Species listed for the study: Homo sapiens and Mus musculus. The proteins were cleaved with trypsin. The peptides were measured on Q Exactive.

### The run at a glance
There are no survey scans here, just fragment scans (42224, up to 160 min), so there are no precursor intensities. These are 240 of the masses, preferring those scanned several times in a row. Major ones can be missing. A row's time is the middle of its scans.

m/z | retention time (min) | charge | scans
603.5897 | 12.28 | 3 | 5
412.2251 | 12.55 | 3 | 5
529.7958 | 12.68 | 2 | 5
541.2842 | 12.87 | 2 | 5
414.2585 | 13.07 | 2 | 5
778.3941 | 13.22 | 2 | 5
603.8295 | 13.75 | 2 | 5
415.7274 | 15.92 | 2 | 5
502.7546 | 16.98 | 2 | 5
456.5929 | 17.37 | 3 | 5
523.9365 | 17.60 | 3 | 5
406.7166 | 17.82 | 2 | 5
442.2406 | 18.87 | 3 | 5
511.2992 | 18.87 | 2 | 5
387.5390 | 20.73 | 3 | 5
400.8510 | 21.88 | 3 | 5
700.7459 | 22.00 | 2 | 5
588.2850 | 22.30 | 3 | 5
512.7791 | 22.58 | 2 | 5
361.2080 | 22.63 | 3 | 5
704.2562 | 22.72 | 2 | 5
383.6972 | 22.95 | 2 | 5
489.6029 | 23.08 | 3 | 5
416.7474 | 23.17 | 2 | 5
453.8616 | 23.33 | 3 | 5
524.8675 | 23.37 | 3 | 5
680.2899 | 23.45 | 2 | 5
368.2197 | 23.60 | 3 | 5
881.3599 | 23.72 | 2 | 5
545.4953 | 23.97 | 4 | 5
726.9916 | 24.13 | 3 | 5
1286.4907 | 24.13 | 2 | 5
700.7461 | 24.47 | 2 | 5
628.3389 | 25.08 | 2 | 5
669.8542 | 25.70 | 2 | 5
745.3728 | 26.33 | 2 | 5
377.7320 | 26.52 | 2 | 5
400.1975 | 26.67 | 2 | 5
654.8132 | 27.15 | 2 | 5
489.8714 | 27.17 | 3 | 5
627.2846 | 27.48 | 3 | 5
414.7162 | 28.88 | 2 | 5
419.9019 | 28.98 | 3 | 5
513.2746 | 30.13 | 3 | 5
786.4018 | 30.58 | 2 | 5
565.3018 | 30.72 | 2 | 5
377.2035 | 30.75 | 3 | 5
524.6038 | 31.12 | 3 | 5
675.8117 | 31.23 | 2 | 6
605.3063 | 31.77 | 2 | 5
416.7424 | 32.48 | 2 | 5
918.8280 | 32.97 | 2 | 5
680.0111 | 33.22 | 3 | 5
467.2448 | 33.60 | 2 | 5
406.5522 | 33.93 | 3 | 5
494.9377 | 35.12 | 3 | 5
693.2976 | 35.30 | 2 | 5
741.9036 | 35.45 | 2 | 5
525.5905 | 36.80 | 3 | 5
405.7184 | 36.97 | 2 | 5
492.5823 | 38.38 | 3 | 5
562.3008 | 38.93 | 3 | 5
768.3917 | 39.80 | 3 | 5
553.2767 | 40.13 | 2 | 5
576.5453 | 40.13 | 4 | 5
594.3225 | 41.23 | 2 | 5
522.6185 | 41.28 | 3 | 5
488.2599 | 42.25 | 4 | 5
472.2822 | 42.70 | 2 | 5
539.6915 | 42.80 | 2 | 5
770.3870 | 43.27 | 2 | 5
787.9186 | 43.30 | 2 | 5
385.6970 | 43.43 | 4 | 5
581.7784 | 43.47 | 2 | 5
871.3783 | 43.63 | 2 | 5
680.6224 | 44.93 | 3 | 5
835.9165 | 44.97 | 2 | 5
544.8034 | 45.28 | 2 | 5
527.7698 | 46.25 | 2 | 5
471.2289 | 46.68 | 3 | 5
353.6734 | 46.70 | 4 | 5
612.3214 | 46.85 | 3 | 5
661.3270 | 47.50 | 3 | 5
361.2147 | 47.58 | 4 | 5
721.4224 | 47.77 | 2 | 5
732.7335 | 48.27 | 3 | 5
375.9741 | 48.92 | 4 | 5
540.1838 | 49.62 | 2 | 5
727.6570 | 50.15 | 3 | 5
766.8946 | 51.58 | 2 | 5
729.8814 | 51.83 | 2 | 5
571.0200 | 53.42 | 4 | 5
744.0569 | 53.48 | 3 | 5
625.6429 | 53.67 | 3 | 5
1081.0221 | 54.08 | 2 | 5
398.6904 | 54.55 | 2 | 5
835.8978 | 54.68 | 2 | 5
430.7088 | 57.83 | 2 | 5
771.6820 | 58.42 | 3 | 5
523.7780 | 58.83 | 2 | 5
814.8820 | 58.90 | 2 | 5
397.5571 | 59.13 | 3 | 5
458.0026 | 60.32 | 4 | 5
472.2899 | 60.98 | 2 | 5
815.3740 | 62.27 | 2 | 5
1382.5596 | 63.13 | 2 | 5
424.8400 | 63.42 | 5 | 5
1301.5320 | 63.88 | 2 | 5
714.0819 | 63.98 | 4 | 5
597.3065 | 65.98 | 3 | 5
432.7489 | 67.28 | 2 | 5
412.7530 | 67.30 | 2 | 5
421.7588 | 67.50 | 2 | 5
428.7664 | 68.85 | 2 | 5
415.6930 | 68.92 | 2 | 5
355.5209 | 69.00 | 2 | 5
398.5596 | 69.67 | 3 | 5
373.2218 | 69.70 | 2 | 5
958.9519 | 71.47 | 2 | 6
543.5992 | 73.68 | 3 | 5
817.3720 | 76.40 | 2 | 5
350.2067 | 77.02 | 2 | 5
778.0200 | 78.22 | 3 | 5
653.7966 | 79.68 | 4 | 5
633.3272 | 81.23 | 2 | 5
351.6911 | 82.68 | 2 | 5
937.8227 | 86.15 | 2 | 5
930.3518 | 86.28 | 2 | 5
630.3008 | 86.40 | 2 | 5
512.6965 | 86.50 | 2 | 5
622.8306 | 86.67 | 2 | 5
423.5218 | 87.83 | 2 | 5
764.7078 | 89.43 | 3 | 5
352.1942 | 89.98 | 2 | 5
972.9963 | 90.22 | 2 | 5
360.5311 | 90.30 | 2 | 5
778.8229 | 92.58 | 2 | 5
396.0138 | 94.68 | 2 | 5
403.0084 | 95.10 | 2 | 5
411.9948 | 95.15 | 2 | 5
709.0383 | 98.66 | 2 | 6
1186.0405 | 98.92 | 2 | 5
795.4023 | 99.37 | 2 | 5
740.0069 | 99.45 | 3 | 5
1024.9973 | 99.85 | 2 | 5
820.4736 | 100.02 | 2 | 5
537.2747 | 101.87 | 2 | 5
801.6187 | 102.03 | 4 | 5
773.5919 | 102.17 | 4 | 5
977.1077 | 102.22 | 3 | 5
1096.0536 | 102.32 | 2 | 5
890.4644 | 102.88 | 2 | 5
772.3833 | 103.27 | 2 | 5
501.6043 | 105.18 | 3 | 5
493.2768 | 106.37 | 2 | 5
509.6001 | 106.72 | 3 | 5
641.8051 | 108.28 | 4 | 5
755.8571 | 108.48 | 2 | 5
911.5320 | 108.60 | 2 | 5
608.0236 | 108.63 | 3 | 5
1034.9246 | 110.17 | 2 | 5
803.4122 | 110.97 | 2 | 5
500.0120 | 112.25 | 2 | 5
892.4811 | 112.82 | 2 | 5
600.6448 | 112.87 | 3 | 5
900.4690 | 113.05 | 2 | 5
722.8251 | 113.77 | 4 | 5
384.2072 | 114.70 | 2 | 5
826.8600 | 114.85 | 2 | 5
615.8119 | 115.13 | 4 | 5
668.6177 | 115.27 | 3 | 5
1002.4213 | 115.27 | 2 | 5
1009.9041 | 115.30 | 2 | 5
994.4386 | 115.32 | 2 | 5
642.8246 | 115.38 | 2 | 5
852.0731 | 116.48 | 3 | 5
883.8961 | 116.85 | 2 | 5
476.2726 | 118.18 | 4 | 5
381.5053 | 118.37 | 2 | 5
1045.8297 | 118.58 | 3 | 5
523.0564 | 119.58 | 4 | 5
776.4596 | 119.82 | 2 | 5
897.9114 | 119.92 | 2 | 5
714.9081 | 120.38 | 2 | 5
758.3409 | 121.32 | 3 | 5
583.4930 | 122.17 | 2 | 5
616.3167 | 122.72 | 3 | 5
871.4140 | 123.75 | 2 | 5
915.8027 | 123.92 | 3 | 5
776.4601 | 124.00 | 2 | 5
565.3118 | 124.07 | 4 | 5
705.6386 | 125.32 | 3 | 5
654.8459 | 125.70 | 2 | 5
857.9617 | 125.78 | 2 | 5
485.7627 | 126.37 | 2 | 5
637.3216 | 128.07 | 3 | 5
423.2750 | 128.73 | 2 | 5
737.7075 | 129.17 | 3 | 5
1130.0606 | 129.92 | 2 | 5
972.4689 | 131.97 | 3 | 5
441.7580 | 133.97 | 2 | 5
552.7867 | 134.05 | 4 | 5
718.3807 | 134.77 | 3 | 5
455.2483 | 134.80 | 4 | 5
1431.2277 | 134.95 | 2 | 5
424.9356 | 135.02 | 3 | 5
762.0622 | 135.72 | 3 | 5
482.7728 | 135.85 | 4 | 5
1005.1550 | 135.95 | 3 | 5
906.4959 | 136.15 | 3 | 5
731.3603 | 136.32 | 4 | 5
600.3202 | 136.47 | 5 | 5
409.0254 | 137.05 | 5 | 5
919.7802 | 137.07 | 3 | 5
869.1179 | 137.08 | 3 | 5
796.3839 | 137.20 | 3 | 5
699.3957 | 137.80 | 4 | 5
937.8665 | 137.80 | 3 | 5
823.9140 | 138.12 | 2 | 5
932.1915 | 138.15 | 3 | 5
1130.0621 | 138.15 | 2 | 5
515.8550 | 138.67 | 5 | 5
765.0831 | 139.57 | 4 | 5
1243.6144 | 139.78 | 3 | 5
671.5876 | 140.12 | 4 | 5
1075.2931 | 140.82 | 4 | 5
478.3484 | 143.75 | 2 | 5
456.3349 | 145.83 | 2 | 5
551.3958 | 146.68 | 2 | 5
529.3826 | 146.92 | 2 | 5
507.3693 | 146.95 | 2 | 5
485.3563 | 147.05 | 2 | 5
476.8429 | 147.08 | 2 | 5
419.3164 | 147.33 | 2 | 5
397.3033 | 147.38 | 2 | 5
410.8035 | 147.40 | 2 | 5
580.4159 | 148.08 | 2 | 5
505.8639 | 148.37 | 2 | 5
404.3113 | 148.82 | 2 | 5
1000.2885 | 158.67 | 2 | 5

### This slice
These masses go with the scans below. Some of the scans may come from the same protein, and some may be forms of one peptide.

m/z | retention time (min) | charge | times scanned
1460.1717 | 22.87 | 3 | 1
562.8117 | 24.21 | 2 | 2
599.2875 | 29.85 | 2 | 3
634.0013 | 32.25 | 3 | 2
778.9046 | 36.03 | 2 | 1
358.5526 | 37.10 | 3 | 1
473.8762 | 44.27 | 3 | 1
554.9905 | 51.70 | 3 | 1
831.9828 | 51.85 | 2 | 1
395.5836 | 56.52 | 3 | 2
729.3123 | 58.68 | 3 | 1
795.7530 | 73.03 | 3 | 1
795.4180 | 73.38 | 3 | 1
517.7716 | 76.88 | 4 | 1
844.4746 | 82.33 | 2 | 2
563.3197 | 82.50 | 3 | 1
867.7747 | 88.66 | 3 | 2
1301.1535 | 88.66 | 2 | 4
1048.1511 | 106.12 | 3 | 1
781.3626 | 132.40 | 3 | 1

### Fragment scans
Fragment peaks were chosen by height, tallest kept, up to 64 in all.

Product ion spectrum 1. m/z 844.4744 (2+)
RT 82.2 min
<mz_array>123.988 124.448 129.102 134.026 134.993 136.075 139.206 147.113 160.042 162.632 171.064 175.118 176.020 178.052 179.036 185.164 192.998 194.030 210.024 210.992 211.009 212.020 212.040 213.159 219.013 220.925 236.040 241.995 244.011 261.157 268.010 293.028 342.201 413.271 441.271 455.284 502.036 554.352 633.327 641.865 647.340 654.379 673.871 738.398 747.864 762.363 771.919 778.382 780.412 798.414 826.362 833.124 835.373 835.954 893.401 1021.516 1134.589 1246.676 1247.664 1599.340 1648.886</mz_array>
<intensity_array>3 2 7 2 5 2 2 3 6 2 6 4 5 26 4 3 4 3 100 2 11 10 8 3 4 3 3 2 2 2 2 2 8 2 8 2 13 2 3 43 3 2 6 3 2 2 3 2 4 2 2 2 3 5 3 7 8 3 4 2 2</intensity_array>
Top hit: IVEVLLMKDRETNK
Match confidence: high
Other candidates: none close
Source protein: RNA-binding motif protein, X chromosome (RBMX, P38159) (or a close relative)
Assignments: 147.113 (y1); 261.157 (y2); 647.340 (y5); 762.363 (y6); 1021.516 (y8); 1134.589 (y9); 1247.664 (y10); 673.871 (y11++); 738.398 (y12++); 213.159 (b2); 342.201 (b3); 441.271 (b4); 554.352 (b5); 129.102 (y1-H2O); 455.284 (b8-NH3++); 185.164 (a2); 413.271 (a4); 835.954 (p-NH3++)

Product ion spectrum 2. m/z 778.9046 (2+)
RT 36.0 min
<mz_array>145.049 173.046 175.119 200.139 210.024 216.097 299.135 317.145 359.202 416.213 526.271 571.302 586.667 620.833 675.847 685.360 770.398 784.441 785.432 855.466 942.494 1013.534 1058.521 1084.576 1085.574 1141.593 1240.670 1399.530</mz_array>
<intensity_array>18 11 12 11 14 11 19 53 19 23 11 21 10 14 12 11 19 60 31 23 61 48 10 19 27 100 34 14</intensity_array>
Top hit: TSQVGAASAPAKESPR
Match confidence: high
Other candidates: none close
Source protein: Treacle protein (TCOF1, Q13428)
Assignments: 175.119 (y1); 359.202 (y3); 784.441 (y7); 855.466 (y8); 942.494 (y9); 1013.534 (y10); 1084.576 (y11); 1141.593 (y12); 571.302 (y12++); 1240.670 (y13); 620.833 (y13++); 317.145 (b3); 416.213 (b4); 675.847 (y14-H2O++); 299.135 (b3-H2O); 770.398 (p-NH3++); 200.139 (int. AK); 216.097 (int. SQ)

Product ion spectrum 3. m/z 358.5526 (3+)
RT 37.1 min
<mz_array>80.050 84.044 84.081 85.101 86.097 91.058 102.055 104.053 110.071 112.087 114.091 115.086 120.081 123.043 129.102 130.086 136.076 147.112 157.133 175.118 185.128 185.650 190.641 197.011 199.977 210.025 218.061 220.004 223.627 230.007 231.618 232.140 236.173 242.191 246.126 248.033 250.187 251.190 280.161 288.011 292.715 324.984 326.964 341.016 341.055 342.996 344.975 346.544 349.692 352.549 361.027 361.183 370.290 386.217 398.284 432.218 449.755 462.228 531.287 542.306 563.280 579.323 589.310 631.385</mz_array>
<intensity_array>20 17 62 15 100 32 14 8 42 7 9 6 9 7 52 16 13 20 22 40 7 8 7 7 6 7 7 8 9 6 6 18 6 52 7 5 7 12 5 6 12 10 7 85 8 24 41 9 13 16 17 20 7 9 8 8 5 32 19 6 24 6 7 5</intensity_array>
Top hit: RKILTTEGR
Match confidence: high
Other candidates: none close
Source protein: ATP-dependent RNA helicase A (DHX9, Q08211)
Assignments: 175.118 (y1); 232.140 (y2); 361.183 (y3); 462.228 (y4); 231.618 (y4++); 563.280 (y5); 398.284 (b3); 386.217 (y7-H2O++); 190.641 (b3-H2O++); 370.290 (a3); 352.549 (p-H2O+++); 84.044 (immonium E-H2O); 84.081 (immonium K-NH3); 86.097 (immonium L/I); 102.055 (immonium E); 112.087 (immonium R-NH3)

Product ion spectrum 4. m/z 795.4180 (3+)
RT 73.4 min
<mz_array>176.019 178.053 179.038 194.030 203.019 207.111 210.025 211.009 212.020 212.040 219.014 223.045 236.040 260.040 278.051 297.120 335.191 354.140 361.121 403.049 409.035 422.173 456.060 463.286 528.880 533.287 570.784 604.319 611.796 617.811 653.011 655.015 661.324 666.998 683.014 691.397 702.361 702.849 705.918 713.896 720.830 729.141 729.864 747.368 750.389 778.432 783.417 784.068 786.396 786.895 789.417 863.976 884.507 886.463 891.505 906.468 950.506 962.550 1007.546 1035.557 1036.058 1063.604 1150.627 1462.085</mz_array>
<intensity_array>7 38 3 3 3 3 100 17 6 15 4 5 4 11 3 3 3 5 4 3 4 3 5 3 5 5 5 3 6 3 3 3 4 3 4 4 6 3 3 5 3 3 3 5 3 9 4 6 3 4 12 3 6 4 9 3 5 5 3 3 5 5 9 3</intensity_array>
Top hit: EGQGLGKHEQGLSTALSVEKTSK
Match confidence: high
Other candidates: none close
Source protein: Splicing factor 45 (RBM17, Q96I25)
Assignments: 335.191 (y3); 463.286 (y4); 691.397 (y6); 778.432 (y7); 891.505 (y8); 962.550 (y9); 1063.604 (y10); 1150.627 (y11); 789.417 (y15++); 950.506 (y18++); 1035.557 (y20++); 617.811 (b12++); 661.324 (b13++); 747.368 (b15++); 297.120 (b3-H2O); 354.140 (b4-H2O); 702.849 (b14-H2O++); 1036.058 (y20++ isotope)

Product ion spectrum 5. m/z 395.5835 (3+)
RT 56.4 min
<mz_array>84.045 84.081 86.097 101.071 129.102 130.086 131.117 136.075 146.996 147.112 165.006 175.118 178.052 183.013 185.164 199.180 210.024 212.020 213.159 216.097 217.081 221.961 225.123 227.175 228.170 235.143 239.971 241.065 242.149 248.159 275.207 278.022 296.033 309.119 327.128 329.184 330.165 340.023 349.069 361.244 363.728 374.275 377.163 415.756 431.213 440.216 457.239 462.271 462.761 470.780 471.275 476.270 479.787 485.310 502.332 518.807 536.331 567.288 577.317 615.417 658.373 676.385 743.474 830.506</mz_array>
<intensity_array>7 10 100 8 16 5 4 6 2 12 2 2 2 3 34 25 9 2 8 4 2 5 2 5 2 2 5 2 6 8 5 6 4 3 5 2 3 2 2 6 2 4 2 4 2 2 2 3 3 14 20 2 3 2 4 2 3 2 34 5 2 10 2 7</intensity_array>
Top hit: LLQSQLQVKK
Match confidence: high
Other candidates: none close
Source protein: Splicing factor 45 (RBM17, Q96I25)
Assignments: 147.112 (y1); 275.207 (y2); 374.275 (y3); 502.332 (y4); 615.417 (y5); 743.474 (y6); 830.506 (y7); 415.756 (y7++); 479.787 (y8++); 536.331 (y9++); 227.175 (b2); 129.102 (y1-H2O); 130.086 (y1-NH3); 485.310 (y4-NH3); 363.728 (y6-NH3++); 470.780 (y8-H2O++); 471.275 (y8-NH3++); 199.180 (a2); 216.097 (int. QS); 228.170 (int. VK); 242.149 (int. LQ); 457.239 (int. LQSQ); 84.045 (immonium Q-NH3); 84.081 (immonium K-NH3); 86.097 (immonium L/I); 101.071 (immonium Q)

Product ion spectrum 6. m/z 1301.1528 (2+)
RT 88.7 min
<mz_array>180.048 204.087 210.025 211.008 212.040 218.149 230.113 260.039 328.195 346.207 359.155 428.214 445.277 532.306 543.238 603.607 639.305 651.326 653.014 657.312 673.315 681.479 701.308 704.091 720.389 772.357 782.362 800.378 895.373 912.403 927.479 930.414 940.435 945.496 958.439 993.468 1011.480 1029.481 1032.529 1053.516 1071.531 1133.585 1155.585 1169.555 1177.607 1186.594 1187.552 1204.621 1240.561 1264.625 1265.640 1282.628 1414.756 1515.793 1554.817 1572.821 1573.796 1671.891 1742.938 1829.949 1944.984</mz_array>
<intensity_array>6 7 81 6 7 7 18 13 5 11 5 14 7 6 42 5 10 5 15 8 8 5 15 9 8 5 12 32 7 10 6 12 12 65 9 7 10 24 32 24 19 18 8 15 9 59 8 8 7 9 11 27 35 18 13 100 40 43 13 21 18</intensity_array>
Top hit: TQPSSGVDSAVGTLPATSPQSTSVQAK
Match confidence: high
Other candidates: none close
Source protein: Treacle protein (TCOF1, Q13428)
Assignments: 218.149 (y2); 346.207 (y3); 445.277 (y4); 532.306 (y5); 720.389 (y7); 945.496 (y9); 1032.529 (y10); 1133.585 (y11); 1204.621 (y12); 651.326 (y13++); 1414.756 (y14); 1515.793 (y15); 1572.821 (y16); 1671.891 (y17); 1742.938 (y18); 1829.949 (y19); 1944.984 (y20); 1186.594 (y25++); 230.113 (b2); 657.312 (b7); 772.357 (b8); 930.414 (b10); 1029.481 (b11); 1187.552 (b13); 328.195 (y3-H2O); 927.479 (y9-H2O); 1554.817 (y16-H2O); 1177.607 (y25-H2O++); 639.305 (b7-H2O); 912.403 (b10-H2O); 1011.480 (b11-H2O); 1169.555 (b13-H2O); 1282.628 (b14-H2O); 359.155 (int. SGVD); 428.214 (int. PSSGV); 543.238 (int. PSSGVD)

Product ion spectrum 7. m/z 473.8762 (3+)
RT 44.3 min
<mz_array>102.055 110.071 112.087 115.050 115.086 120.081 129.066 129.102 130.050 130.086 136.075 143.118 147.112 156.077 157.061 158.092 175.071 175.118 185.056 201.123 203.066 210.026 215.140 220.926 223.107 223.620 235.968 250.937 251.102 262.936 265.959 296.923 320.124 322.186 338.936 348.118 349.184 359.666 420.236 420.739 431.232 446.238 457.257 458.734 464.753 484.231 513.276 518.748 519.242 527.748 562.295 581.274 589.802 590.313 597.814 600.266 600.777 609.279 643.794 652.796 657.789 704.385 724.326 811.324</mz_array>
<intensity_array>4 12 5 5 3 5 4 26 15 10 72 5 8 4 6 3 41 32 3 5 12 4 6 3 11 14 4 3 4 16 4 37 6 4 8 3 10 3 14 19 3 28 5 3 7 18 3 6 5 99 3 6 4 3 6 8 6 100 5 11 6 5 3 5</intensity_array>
Top hit: DSYSSRDYPSSR
Match confidence: high
Other candidates: none close
Source protein: RNA-binding motif protein, X chromosome (RBMX, P38159) (or a close relative)
Assignments: 175.118 (y1); 349.184 (y3); 446.238 (y4); 223.620 (y4++); 724.326 (y6); 484.231 (y8++); 527.748 (y9++); 609.279 (y10++); 652.796 (y11++); 203.066 (b2); 811.324 (b7); 158.092 (y1-NH3); 518.748 (y9-H2O++); 519.242 (y9-NH3++); 643.794 (y11-H2O++); 185.056 (b2-H2O); 348.118 (b3-H2O); 175.071 (a2); 223.107 (int. SY-CO); 251.102 (int. SY); 112.087 (immonium R-NH3); 136.075 (immonium Y)

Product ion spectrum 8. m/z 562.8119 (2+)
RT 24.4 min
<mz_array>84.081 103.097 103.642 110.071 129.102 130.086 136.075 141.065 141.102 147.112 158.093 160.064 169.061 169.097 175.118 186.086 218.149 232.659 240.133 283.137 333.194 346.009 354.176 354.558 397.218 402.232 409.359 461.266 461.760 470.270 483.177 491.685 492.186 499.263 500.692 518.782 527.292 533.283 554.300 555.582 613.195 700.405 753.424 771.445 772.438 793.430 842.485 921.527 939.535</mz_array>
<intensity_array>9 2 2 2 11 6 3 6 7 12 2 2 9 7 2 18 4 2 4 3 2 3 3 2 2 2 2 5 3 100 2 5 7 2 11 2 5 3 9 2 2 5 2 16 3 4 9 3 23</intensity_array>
Top hit: ANPAAARAPSAK
Match confidence: high
Other candidates: none close
Source protein: Treacle protein (TCOF1, Q13428)
Assignments: 147.112 (y1); 218.149 (y2); 402.232 (y4); 700.405 (y7); 771.445 (y8); 842.485 (y9); 939.535 (y10); 470.270 (y10++); 527.292 (y11++); 186.086 (b2); 283.137 (b3); 354.176 (b4); 129.102 (y1-H2O); 130.086 (y1-NH3); 921.527 (y10-H2O); 461.266 (y10-H2O++); 461.760 (y10-NH3++); 518.782 (y11-NH3++); 169.061 (b2-NH3); 158.093 (a2); 554.300 (p-NH3++); 141.102 (int. PA-CO); 169.097 (int. PA); 240.133 (int. PAA); 84.081 (immonium K-NH3)

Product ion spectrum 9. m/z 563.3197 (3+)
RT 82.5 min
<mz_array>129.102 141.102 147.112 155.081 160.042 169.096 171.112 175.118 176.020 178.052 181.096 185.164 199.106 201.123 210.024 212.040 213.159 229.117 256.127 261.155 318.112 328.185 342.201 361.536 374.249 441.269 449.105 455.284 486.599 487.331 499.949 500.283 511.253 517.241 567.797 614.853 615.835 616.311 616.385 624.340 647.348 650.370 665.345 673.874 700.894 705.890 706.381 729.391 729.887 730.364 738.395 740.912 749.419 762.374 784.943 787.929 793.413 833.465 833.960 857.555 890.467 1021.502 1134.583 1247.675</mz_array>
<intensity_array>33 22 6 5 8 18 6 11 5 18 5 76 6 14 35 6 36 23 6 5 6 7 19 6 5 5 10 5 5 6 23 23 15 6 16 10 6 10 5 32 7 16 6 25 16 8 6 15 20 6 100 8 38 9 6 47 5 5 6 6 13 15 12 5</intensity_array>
Same neutral mass as scan 1, in a different charge state and at about the same time. Shared peaks include that scan's y2, y5, y6, y8, y9, y10, y11++ and y12++.
Top hit: IVEVLLMKDRETNK
Match confidence: high
Other candidates: none close
Source protein: RNA-binding motif protein, X chromosome (RBMX, P38159) (or a close relative)
Assignments: 147.112 (y1); 261.155 (y2); 647.348 (y5); 762.374 (y6); 890.467 (y7); 1021.502 (y8); 511.253 (y8++); 1134.583 (y9); 567.797 (y9++); 1247.675 (y10); 624.340 (y10++); 673.874 (y11++); 738.395 (y12++); 787.929 (y13++); 213.159 (b2); 342.201 (b3); 441.269 (b4); 129.102 (y1-H2O); 729.391 (y12-H2O++); 729.887 (y12-NH3++); 705.890 (b12-NH3++); 185.164 (a2); 201.123 (int. VE-CO); 229.117 (int. VE); 328.185 (int. VEV); 455.284 (int. EVLL)
Likely co-fragmented peptide: VKDMAAPGTSSVPAPTAGNAEKLEIAKR [z=5] - 175.118 (y1); 374.249 (y3); 487.331 (y4); 616.311 (b6); 857.555 (y7)

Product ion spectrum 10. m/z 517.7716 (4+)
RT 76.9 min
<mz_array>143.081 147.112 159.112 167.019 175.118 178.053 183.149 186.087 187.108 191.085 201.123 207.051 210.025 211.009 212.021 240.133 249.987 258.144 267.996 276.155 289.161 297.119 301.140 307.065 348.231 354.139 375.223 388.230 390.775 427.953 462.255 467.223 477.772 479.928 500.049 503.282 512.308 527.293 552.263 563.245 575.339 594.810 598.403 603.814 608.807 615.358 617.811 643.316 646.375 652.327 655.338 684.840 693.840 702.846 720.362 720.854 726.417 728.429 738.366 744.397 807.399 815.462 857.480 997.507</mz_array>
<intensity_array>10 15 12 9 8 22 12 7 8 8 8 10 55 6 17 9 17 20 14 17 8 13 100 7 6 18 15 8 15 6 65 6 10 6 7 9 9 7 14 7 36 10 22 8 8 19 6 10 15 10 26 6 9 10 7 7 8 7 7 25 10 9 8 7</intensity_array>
Relative to scan 4, this peptide measures about 316.17 Da lighter. Shared peaks include scan 4's b12++. Moved by the same mass: scan 4's y4 to 147.112 (y1 here), y6 to 375.223 (y3 here), y7 to 462.255 (y4 here), y8 to 575.339 (y5 here), y9 to 646.375 (y6 here).
Top hit: EGQGLGKHEQGLSTALSVEK
Match confidence: fairly high
Other candidates: none close
Source protein: Splicing factor 45 (RBM17, Q96I25)
Assignments: 147.112 (y1); 276.155 (y2); 375.223 (y3); 462.255 (y4); 575.339 (y5); 646.375 (y6); 617.811 (b12++); 258.144 (y2-H2O); 297.119 (b3-H2O); 354.139 (b4-H2O); 467.223 (b5-H2O); 552.263 (b11-H2O++); 608.807 (b12-H2O++); 652.327 (b13-H2O++); 702.846 (b14-H2O++); 738.366 (b15-H2O++)

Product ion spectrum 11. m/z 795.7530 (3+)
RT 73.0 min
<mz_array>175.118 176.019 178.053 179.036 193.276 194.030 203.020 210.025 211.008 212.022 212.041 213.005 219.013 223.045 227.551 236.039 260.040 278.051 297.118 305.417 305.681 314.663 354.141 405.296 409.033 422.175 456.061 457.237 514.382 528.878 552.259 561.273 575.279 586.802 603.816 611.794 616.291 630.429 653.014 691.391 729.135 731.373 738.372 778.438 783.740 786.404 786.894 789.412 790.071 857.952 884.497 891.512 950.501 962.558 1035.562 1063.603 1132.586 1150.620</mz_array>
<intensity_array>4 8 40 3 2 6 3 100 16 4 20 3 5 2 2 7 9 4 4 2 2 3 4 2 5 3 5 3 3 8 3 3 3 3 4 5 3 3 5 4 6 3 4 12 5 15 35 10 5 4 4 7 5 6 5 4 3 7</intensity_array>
Top hit: EGQGLGKHEQGLSTALSVEKTSK picked at isotope +1
Match confidence: high
Other candidates: none close
Source protein: Splicing factor 45 (RBM17, Q96I25)
Assignments: 691.391 (y6); 778.438 (y7); 891.512 (y8); 962.558 (y9); 1063.603 (y10); 1150.620 (y11); 789.412 (y15++); 857.952 (y16++); 950.501 (y18++); 1035.562 (y20++); 561.273 (b11++); 297.118 (b3-H2O); 354.141 (b4-H2O); 552.259 (b11-H2O++); 738.372 (b15-H2O++)

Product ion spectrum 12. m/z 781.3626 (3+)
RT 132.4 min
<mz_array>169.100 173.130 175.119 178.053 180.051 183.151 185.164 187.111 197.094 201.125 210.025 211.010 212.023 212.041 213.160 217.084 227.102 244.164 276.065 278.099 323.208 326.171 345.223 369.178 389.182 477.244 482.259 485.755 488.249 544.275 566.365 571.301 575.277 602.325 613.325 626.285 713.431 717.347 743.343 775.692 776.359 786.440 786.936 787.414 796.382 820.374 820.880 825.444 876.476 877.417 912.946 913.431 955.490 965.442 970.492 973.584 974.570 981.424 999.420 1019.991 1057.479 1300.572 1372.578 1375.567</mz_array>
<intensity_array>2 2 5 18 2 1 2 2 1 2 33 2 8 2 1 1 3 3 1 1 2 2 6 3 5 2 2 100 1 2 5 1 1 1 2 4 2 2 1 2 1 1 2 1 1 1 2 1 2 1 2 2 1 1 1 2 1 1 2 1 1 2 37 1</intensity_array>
Top hit: NPPGFAFVEFEDPRDAADAVR plus a sodium ion in place of a proton (+21.982 Da), site not determined
Match confidence: low
Other candidates: none close
Source protein: Serine/arginine-rich splicing factor 3 (SRSF3, P84103), if the peptide is right
Assignments: 175.119 (y1); 345.223 (y3); 602.325 (y6); 717.347 (y7); 970.492 (y9); 485.755 (y9++); 1372.578 (b12); 999.420 (b18++); 477.244 (y9-NH3++); 1057.479 (y19-NH3++); 775.692 (p-NH3+++); 626.285 (int. PRDAAD)

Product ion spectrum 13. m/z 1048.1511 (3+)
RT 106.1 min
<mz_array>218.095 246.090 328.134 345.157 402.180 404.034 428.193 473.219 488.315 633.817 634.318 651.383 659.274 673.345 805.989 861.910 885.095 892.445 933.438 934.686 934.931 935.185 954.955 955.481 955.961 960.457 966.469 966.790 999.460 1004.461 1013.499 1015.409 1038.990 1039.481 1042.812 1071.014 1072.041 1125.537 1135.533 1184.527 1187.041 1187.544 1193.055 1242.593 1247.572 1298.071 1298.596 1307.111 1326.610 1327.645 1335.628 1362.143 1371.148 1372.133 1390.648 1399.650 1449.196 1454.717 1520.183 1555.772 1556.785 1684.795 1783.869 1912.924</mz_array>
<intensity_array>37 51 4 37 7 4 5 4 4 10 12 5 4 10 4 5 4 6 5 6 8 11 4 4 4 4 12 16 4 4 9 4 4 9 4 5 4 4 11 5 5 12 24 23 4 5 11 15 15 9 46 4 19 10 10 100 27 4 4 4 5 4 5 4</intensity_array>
Top hit: NMVGAGEVDEDLEVETKEEC(+57.02)EKYGKVGK
Match confidence: fairly high
Other candidates: none close
Source protein: Splicing factor 45 (RBM17, Q96I25)
Assignments: 488.315 (y5); 651.383 (y6); 1326.610 (y11); 1454.717 (y12); 1555.772 (y13); 1684.795 (y14); 1783.869 (y15); 892.445 (y15++); 1912.924 (y16); 1013.499 (y17++); 1071.014 (y18++); 1135.533 (y19++); 1193.055 (y20++); 1242.593 (y21++); 1307.111 (y22++); 1335.628 (y23++); 1371.148 (y24++); 1399.650 (y25++); 933.438 (y25+++); 1449.196 (y26++); 246.090 (b2); 345.157 (b3); 402.180 (b4); 473.219 (b5); 659.274 (b7); 1184.527 (y20-NH3++); 1298.596 (y22-NH3++); 1362.143 (y24-H2O++); 1390.648 (y25-H2O++); 328.134 (b3-NH3); 218.095 (a2); 1556.785 (y13 isotope)

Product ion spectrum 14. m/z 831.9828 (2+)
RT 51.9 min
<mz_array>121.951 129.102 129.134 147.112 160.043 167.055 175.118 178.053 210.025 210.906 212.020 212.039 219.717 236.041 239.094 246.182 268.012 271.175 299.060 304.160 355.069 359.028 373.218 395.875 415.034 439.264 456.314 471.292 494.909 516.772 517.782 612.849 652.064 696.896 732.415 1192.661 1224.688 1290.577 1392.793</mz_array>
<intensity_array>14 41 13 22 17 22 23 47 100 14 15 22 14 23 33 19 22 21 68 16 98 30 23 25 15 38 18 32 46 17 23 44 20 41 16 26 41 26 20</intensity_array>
Top hit: KAAPAPGKVGDVTPQVK
Match confidence: fairly high
Other candidates: none close
Source protein: Treacle protein (TCOF1, Q13428)
Assignments: 147.112 (y1); 246.182 (y2); 471.292 (y4); 1224.688 (y12); 612.849 (y12++); 1392.793 (y14); 696.896 (y14++); 732.415 (y15++); 271.175 (b3); 439.264 (b5); 1192.661 (b13); 129.102 (y1-H2O)

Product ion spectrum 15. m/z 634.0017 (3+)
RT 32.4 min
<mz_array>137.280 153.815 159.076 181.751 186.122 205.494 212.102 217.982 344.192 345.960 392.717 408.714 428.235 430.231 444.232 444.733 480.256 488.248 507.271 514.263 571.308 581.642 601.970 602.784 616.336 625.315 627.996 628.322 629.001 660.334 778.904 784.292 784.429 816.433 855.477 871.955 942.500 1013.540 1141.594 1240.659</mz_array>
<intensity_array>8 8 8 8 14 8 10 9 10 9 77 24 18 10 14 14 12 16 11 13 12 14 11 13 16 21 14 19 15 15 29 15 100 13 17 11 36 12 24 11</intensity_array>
Compared with scan 2, the neutral mass is about 343.19 Da heavier. The peaks in common include scan 2's y7, y8, y9, y10, y12, y12++ and y13. Moved by the same mass: scan 2's b3 to 660.334 (b7 here).
Top hit: ASGKTSQVGAASAPAKESPR
Match confidence: high
Other candidates: none close
Source protein: Treacle protein (TCOF1, Q13428)
Assignments: 488.248 (y4); 616.336 (y5); 784.429 (y7); 392.717 (y7++); 855.477 (y8); 428.235 (y8++); 942.500 (y9); 1013.540 (y10); 507.271 (y10++); 1141.594 (y12); 571.308 (y12++); 1240.659 (y13); 778.904 (y16++); 159.076 (b2); 344.192 (b4); 660.334 (b7); 816.433 (b9); 408.714 (b9++); 444.232 (b10++); 514.263 (b6-H2O); 627.996 (p-H2O+++); 628.322 (p-NH3+++); 186.122 (int. GK); 444.733 (b10++ isotope)

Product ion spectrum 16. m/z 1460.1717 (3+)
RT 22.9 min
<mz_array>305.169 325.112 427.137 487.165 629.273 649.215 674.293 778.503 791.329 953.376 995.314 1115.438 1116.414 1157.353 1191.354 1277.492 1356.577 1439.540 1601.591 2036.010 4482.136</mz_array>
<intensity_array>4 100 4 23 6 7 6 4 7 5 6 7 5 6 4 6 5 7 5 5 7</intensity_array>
Top hit: no reliable match

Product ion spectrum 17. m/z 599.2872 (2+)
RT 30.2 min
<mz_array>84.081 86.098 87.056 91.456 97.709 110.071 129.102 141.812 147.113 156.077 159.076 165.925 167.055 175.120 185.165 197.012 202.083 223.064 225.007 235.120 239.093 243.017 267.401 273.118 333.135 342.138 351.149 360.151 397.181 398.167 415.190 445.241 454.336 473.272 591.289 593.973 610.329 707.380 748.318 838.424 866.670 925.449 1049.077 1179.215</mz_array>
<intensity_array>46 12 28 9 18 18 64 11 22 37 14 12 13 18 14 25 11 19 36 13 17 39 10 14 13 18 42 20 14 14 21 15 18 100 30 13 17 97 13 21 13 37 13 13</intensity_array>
Top hit: TGNSMPHPATGK
Match confidence: high
Other candidates: none close
Source protein: Treacle protein (TCOF1, Q13428)
Assignments: 147.113 (y1); 473.272 (y5); 610.329 (y6); 707.380 (y7); 838.424 (y8); 925.449 (y9); 159.076 (b2); 273.118 (b3); 360.151 (b4); 129.102 (y1-H2O); 342.138 (b4-H2O); 84.081 (immonium K-NH3); 87.056 (immonium N); 110.071 (immonium H)

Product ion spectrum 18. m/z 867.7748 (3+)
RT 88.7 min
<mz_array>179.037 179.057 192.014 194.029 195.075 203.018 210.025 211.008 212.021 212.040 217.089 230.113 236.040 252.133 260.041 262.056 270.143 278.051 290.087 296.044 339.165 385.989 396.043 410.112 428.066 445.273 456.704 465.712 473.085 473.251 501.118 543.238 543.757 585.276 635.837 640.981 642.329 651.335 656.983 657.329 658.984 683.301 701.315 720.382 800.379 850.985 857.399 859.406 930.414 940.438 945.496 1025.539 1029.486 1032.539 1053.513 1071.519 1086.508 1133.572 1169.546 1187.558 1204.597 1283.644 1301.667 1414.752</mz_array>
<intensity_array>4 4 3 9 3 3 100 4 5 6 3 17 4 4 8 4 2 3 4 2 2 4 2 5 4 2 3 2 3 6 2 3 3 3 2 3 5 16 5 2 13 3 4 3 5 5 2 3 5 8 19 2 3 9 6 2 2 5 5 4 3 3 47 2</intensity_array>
Same neutral mass as scan 6, in a different charge state and at about the same time. The peaks in common include that scan's y4, y7, y9, y10, y11, y12, y13++ and y14.
Top hit: TQPSSGVDSAVGTLPATSPQSTSVQAK
Match confidence: high
Other candidates: none close
Source protein: Treacle protein (TCOF1, Q13428)
Assignments: 445.273 (y4); 720.382 (y7); 945.496 (y9); 473.251 (y9++); 1032.539 (y10); 1133.572 (y11); 1204.597 (y12); 1301.667 (y13); 651.335 (y13++); 1414.752 (y14); 230.113 (b2); 657.329 (b7); 930.414 (b10); 1029.486 (b11); 1086.508 (b12); 1187.558 (b13); 1283.644 (y13-H2O); 642.329 (y13-H2O++); 1169.546 (b13-H2O); 252.133 (int. PAT-H2O); 270.143 (int. PAT); 543.238 (int. PSSGVD)

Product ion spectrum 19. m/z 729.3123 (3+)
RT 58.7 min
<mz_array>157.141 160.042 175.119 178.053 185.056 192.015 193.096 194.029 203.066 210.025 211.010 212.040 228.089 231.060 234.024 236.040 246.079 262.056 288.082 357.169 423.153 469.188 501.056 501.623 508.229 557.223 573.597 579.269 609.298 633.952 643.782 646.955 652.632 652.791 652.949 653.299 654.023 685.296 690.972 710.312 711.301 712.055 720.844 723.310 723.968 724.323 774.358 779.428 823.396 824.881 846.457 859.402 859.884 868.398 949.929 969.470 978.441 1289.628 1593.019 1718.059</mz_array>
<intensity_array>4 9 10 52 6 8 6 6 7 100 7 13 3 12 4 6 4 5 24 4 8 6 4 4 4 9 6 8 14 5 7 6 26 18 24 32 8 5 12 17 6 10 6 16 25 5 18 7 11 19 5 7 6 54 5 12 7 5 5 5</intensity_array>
Compared with scan 7, this peptide measures about 766.31 Da heavier. Recurring here: scan 7's y1, y6 and y11++.
Top hit: DDGYSTKDSYSSRDYPSSR
Match confidence: high
Other candidates: none close
Source protein: RNA-binding motif protein, X chromosome (RBMX, P38159) (or a close relative)
Assignments: 175.119 (y1); 609.298 (y5); 724.323 (y6); 652.791 (y11++); 710.312 (y12++); 774.358 (y13++); 824.881 (y14++); 868.398 (y15++); 949.929 (y16++); 978.441 (y17++); 652.632 (y17+++); 690.972 (y18+++); 231.060 (b2); 288.082 (b3); 859.884 (y15-NH3++); 203.066 (a2); 723.310 (p-H2O+++); 423.153 (int. DGYS)

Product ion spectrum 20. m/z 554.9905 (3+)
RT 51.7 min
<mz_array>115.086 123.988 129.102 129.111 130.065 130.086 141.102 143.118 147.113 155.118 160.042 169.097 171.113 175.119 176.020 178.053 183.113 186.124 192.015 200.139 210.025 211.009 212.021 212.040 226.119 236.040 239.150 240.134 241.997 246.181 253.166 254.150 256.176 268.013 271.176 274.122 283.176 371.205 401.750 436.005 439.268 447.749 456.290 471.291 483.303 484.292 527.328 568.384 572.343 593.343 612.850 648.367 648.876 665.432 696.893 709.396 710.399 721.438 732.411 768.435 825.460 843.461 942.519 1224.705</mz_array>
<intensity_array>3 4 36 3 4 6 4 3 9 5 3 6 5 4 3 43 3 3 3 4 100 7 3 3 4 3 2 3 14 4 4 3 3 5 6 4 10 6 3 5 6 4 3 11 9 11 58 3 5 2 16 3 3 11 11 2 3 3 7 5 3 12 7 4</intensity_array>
Same neutral mass as scan 14, at another charge and at about the same time. Recurring here: that scan's b5, y1, y2, y4, y12, y12++, y14++ and y15++.
Top hit: KAAPAPGKVGDVTPQVK
Match confidence: high
Other candidates: none close
Source protein: Treacle protein (TCOF1, Q13428)
Assignments: 147.113 (y1); 246.181 (y2); 471.291 (y4); 572.343 (y5); 843.461 (y8); 942.519 (y9); 1224.705 (y12); 612.850 (y12++); 648.367 (y13++); 696.893 (y14++); 732.411 (y15++); 200.139 (b2); 271.176 (b3); 439.268 (b5); 593.343 (b7); 721.438 (b8); 709.396 (b15++); 129.102 (y1-H2O); 130.086 (y1-NH3); 768.435 (y7-H2O); 825.460 (y8-H2O); 183.113 (b2-NH3); 253.166 (b3-H2O); 254.150 (b3-NH3); 401.750 (b9-H2O++); 226.119 (int. APG); 240.134 (int. AAP); 283.176 (int. PGK)

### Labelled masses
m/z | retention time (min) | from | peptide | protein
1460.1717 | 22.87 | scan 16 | unknown | -
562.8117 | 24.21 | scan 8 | ANPAAARAPSAK | TCOF1
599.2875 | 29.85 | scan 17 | TGNSMPHPATGK | TCOF1
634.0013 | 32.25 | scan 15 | ASGKTSQVGAASAPAKESPR | TCOF1
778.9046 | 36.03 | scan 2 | TSQVGAASAPAKESPR | TCOF1
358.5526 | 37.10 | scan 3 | RKILTTEGR | DHX9
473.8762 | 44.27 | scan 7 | DSYSSRDYPSSR | RBMX (or a close relative)
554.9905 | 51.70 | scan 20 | KAAPAPGKVGDVTPQVK | TCOF1
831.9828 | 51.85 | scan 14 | KAAPAPGKVGDVTPQVK | TCOF1
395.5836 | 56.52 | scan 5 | LLQSQLQVKK | RBM17
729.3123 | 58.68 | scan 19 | DDGYSTKDSYSSRDYPSSR | RBMX (or a close relative)
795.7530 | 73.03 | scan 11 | EGQGLGKHEQGLSTALSVEKTSK picked at isotope +1 | RBM17
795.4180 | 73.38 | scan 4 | EGQGLGKHEQGLSTALSVEKTSK | RBM17
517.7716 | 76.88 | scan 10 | EGQGLGKHEQGLSTALSVEK | RBM17
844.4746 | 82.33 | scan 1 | IVEVLLMKDRETNK | RBMX (or a close relative)
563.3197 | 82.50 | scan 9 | IVEVLLMKDRETNK | RBMX (or a close relative)
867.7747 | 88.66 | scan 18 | TQPSSGVDSAVGTLPATSPQSTSVQAK | TCOF1
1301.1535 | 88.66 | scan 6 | TQPSSGVDSAVGTLPATSPQSTSVQAK | TCOF1
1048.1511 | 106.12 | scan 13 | NMVGAGEVDEDLEVETKEEC(+57.02)EKYGKVGK | RBM17
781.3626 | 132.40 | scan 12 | NPPGFAFVEFEDPRDAADAVR with a sodium ion in place of a proton (+21.982 Da); the site is not settled (only a guess) | SRSF3, if the peptide is right

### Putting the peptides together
- Scans 1, 7, 9 and 19: 3 peptides of RNA-binding motif protein, X chromosome (RBMX, P38159). These scans cover residues 34-47 and 211-229 of its 391 residues. Each could also come from a close relative.
- Scans 2, 6, 8, 14, 15, 17, 18 and 20: 6 peptides of Treacle protein (TCOF1, Q13428). These scans cover residues 135-146, 237-253, 364-383, 792-803 and 1094-1120 of its 1488 residues.
- Scans 4, 5, 10, 11 and 13: 4 peptides of Splicing factor 45 (RBM17, Q96I25). These scans cover residues 25-34, 250-272 and 311-338 of its 401 residues.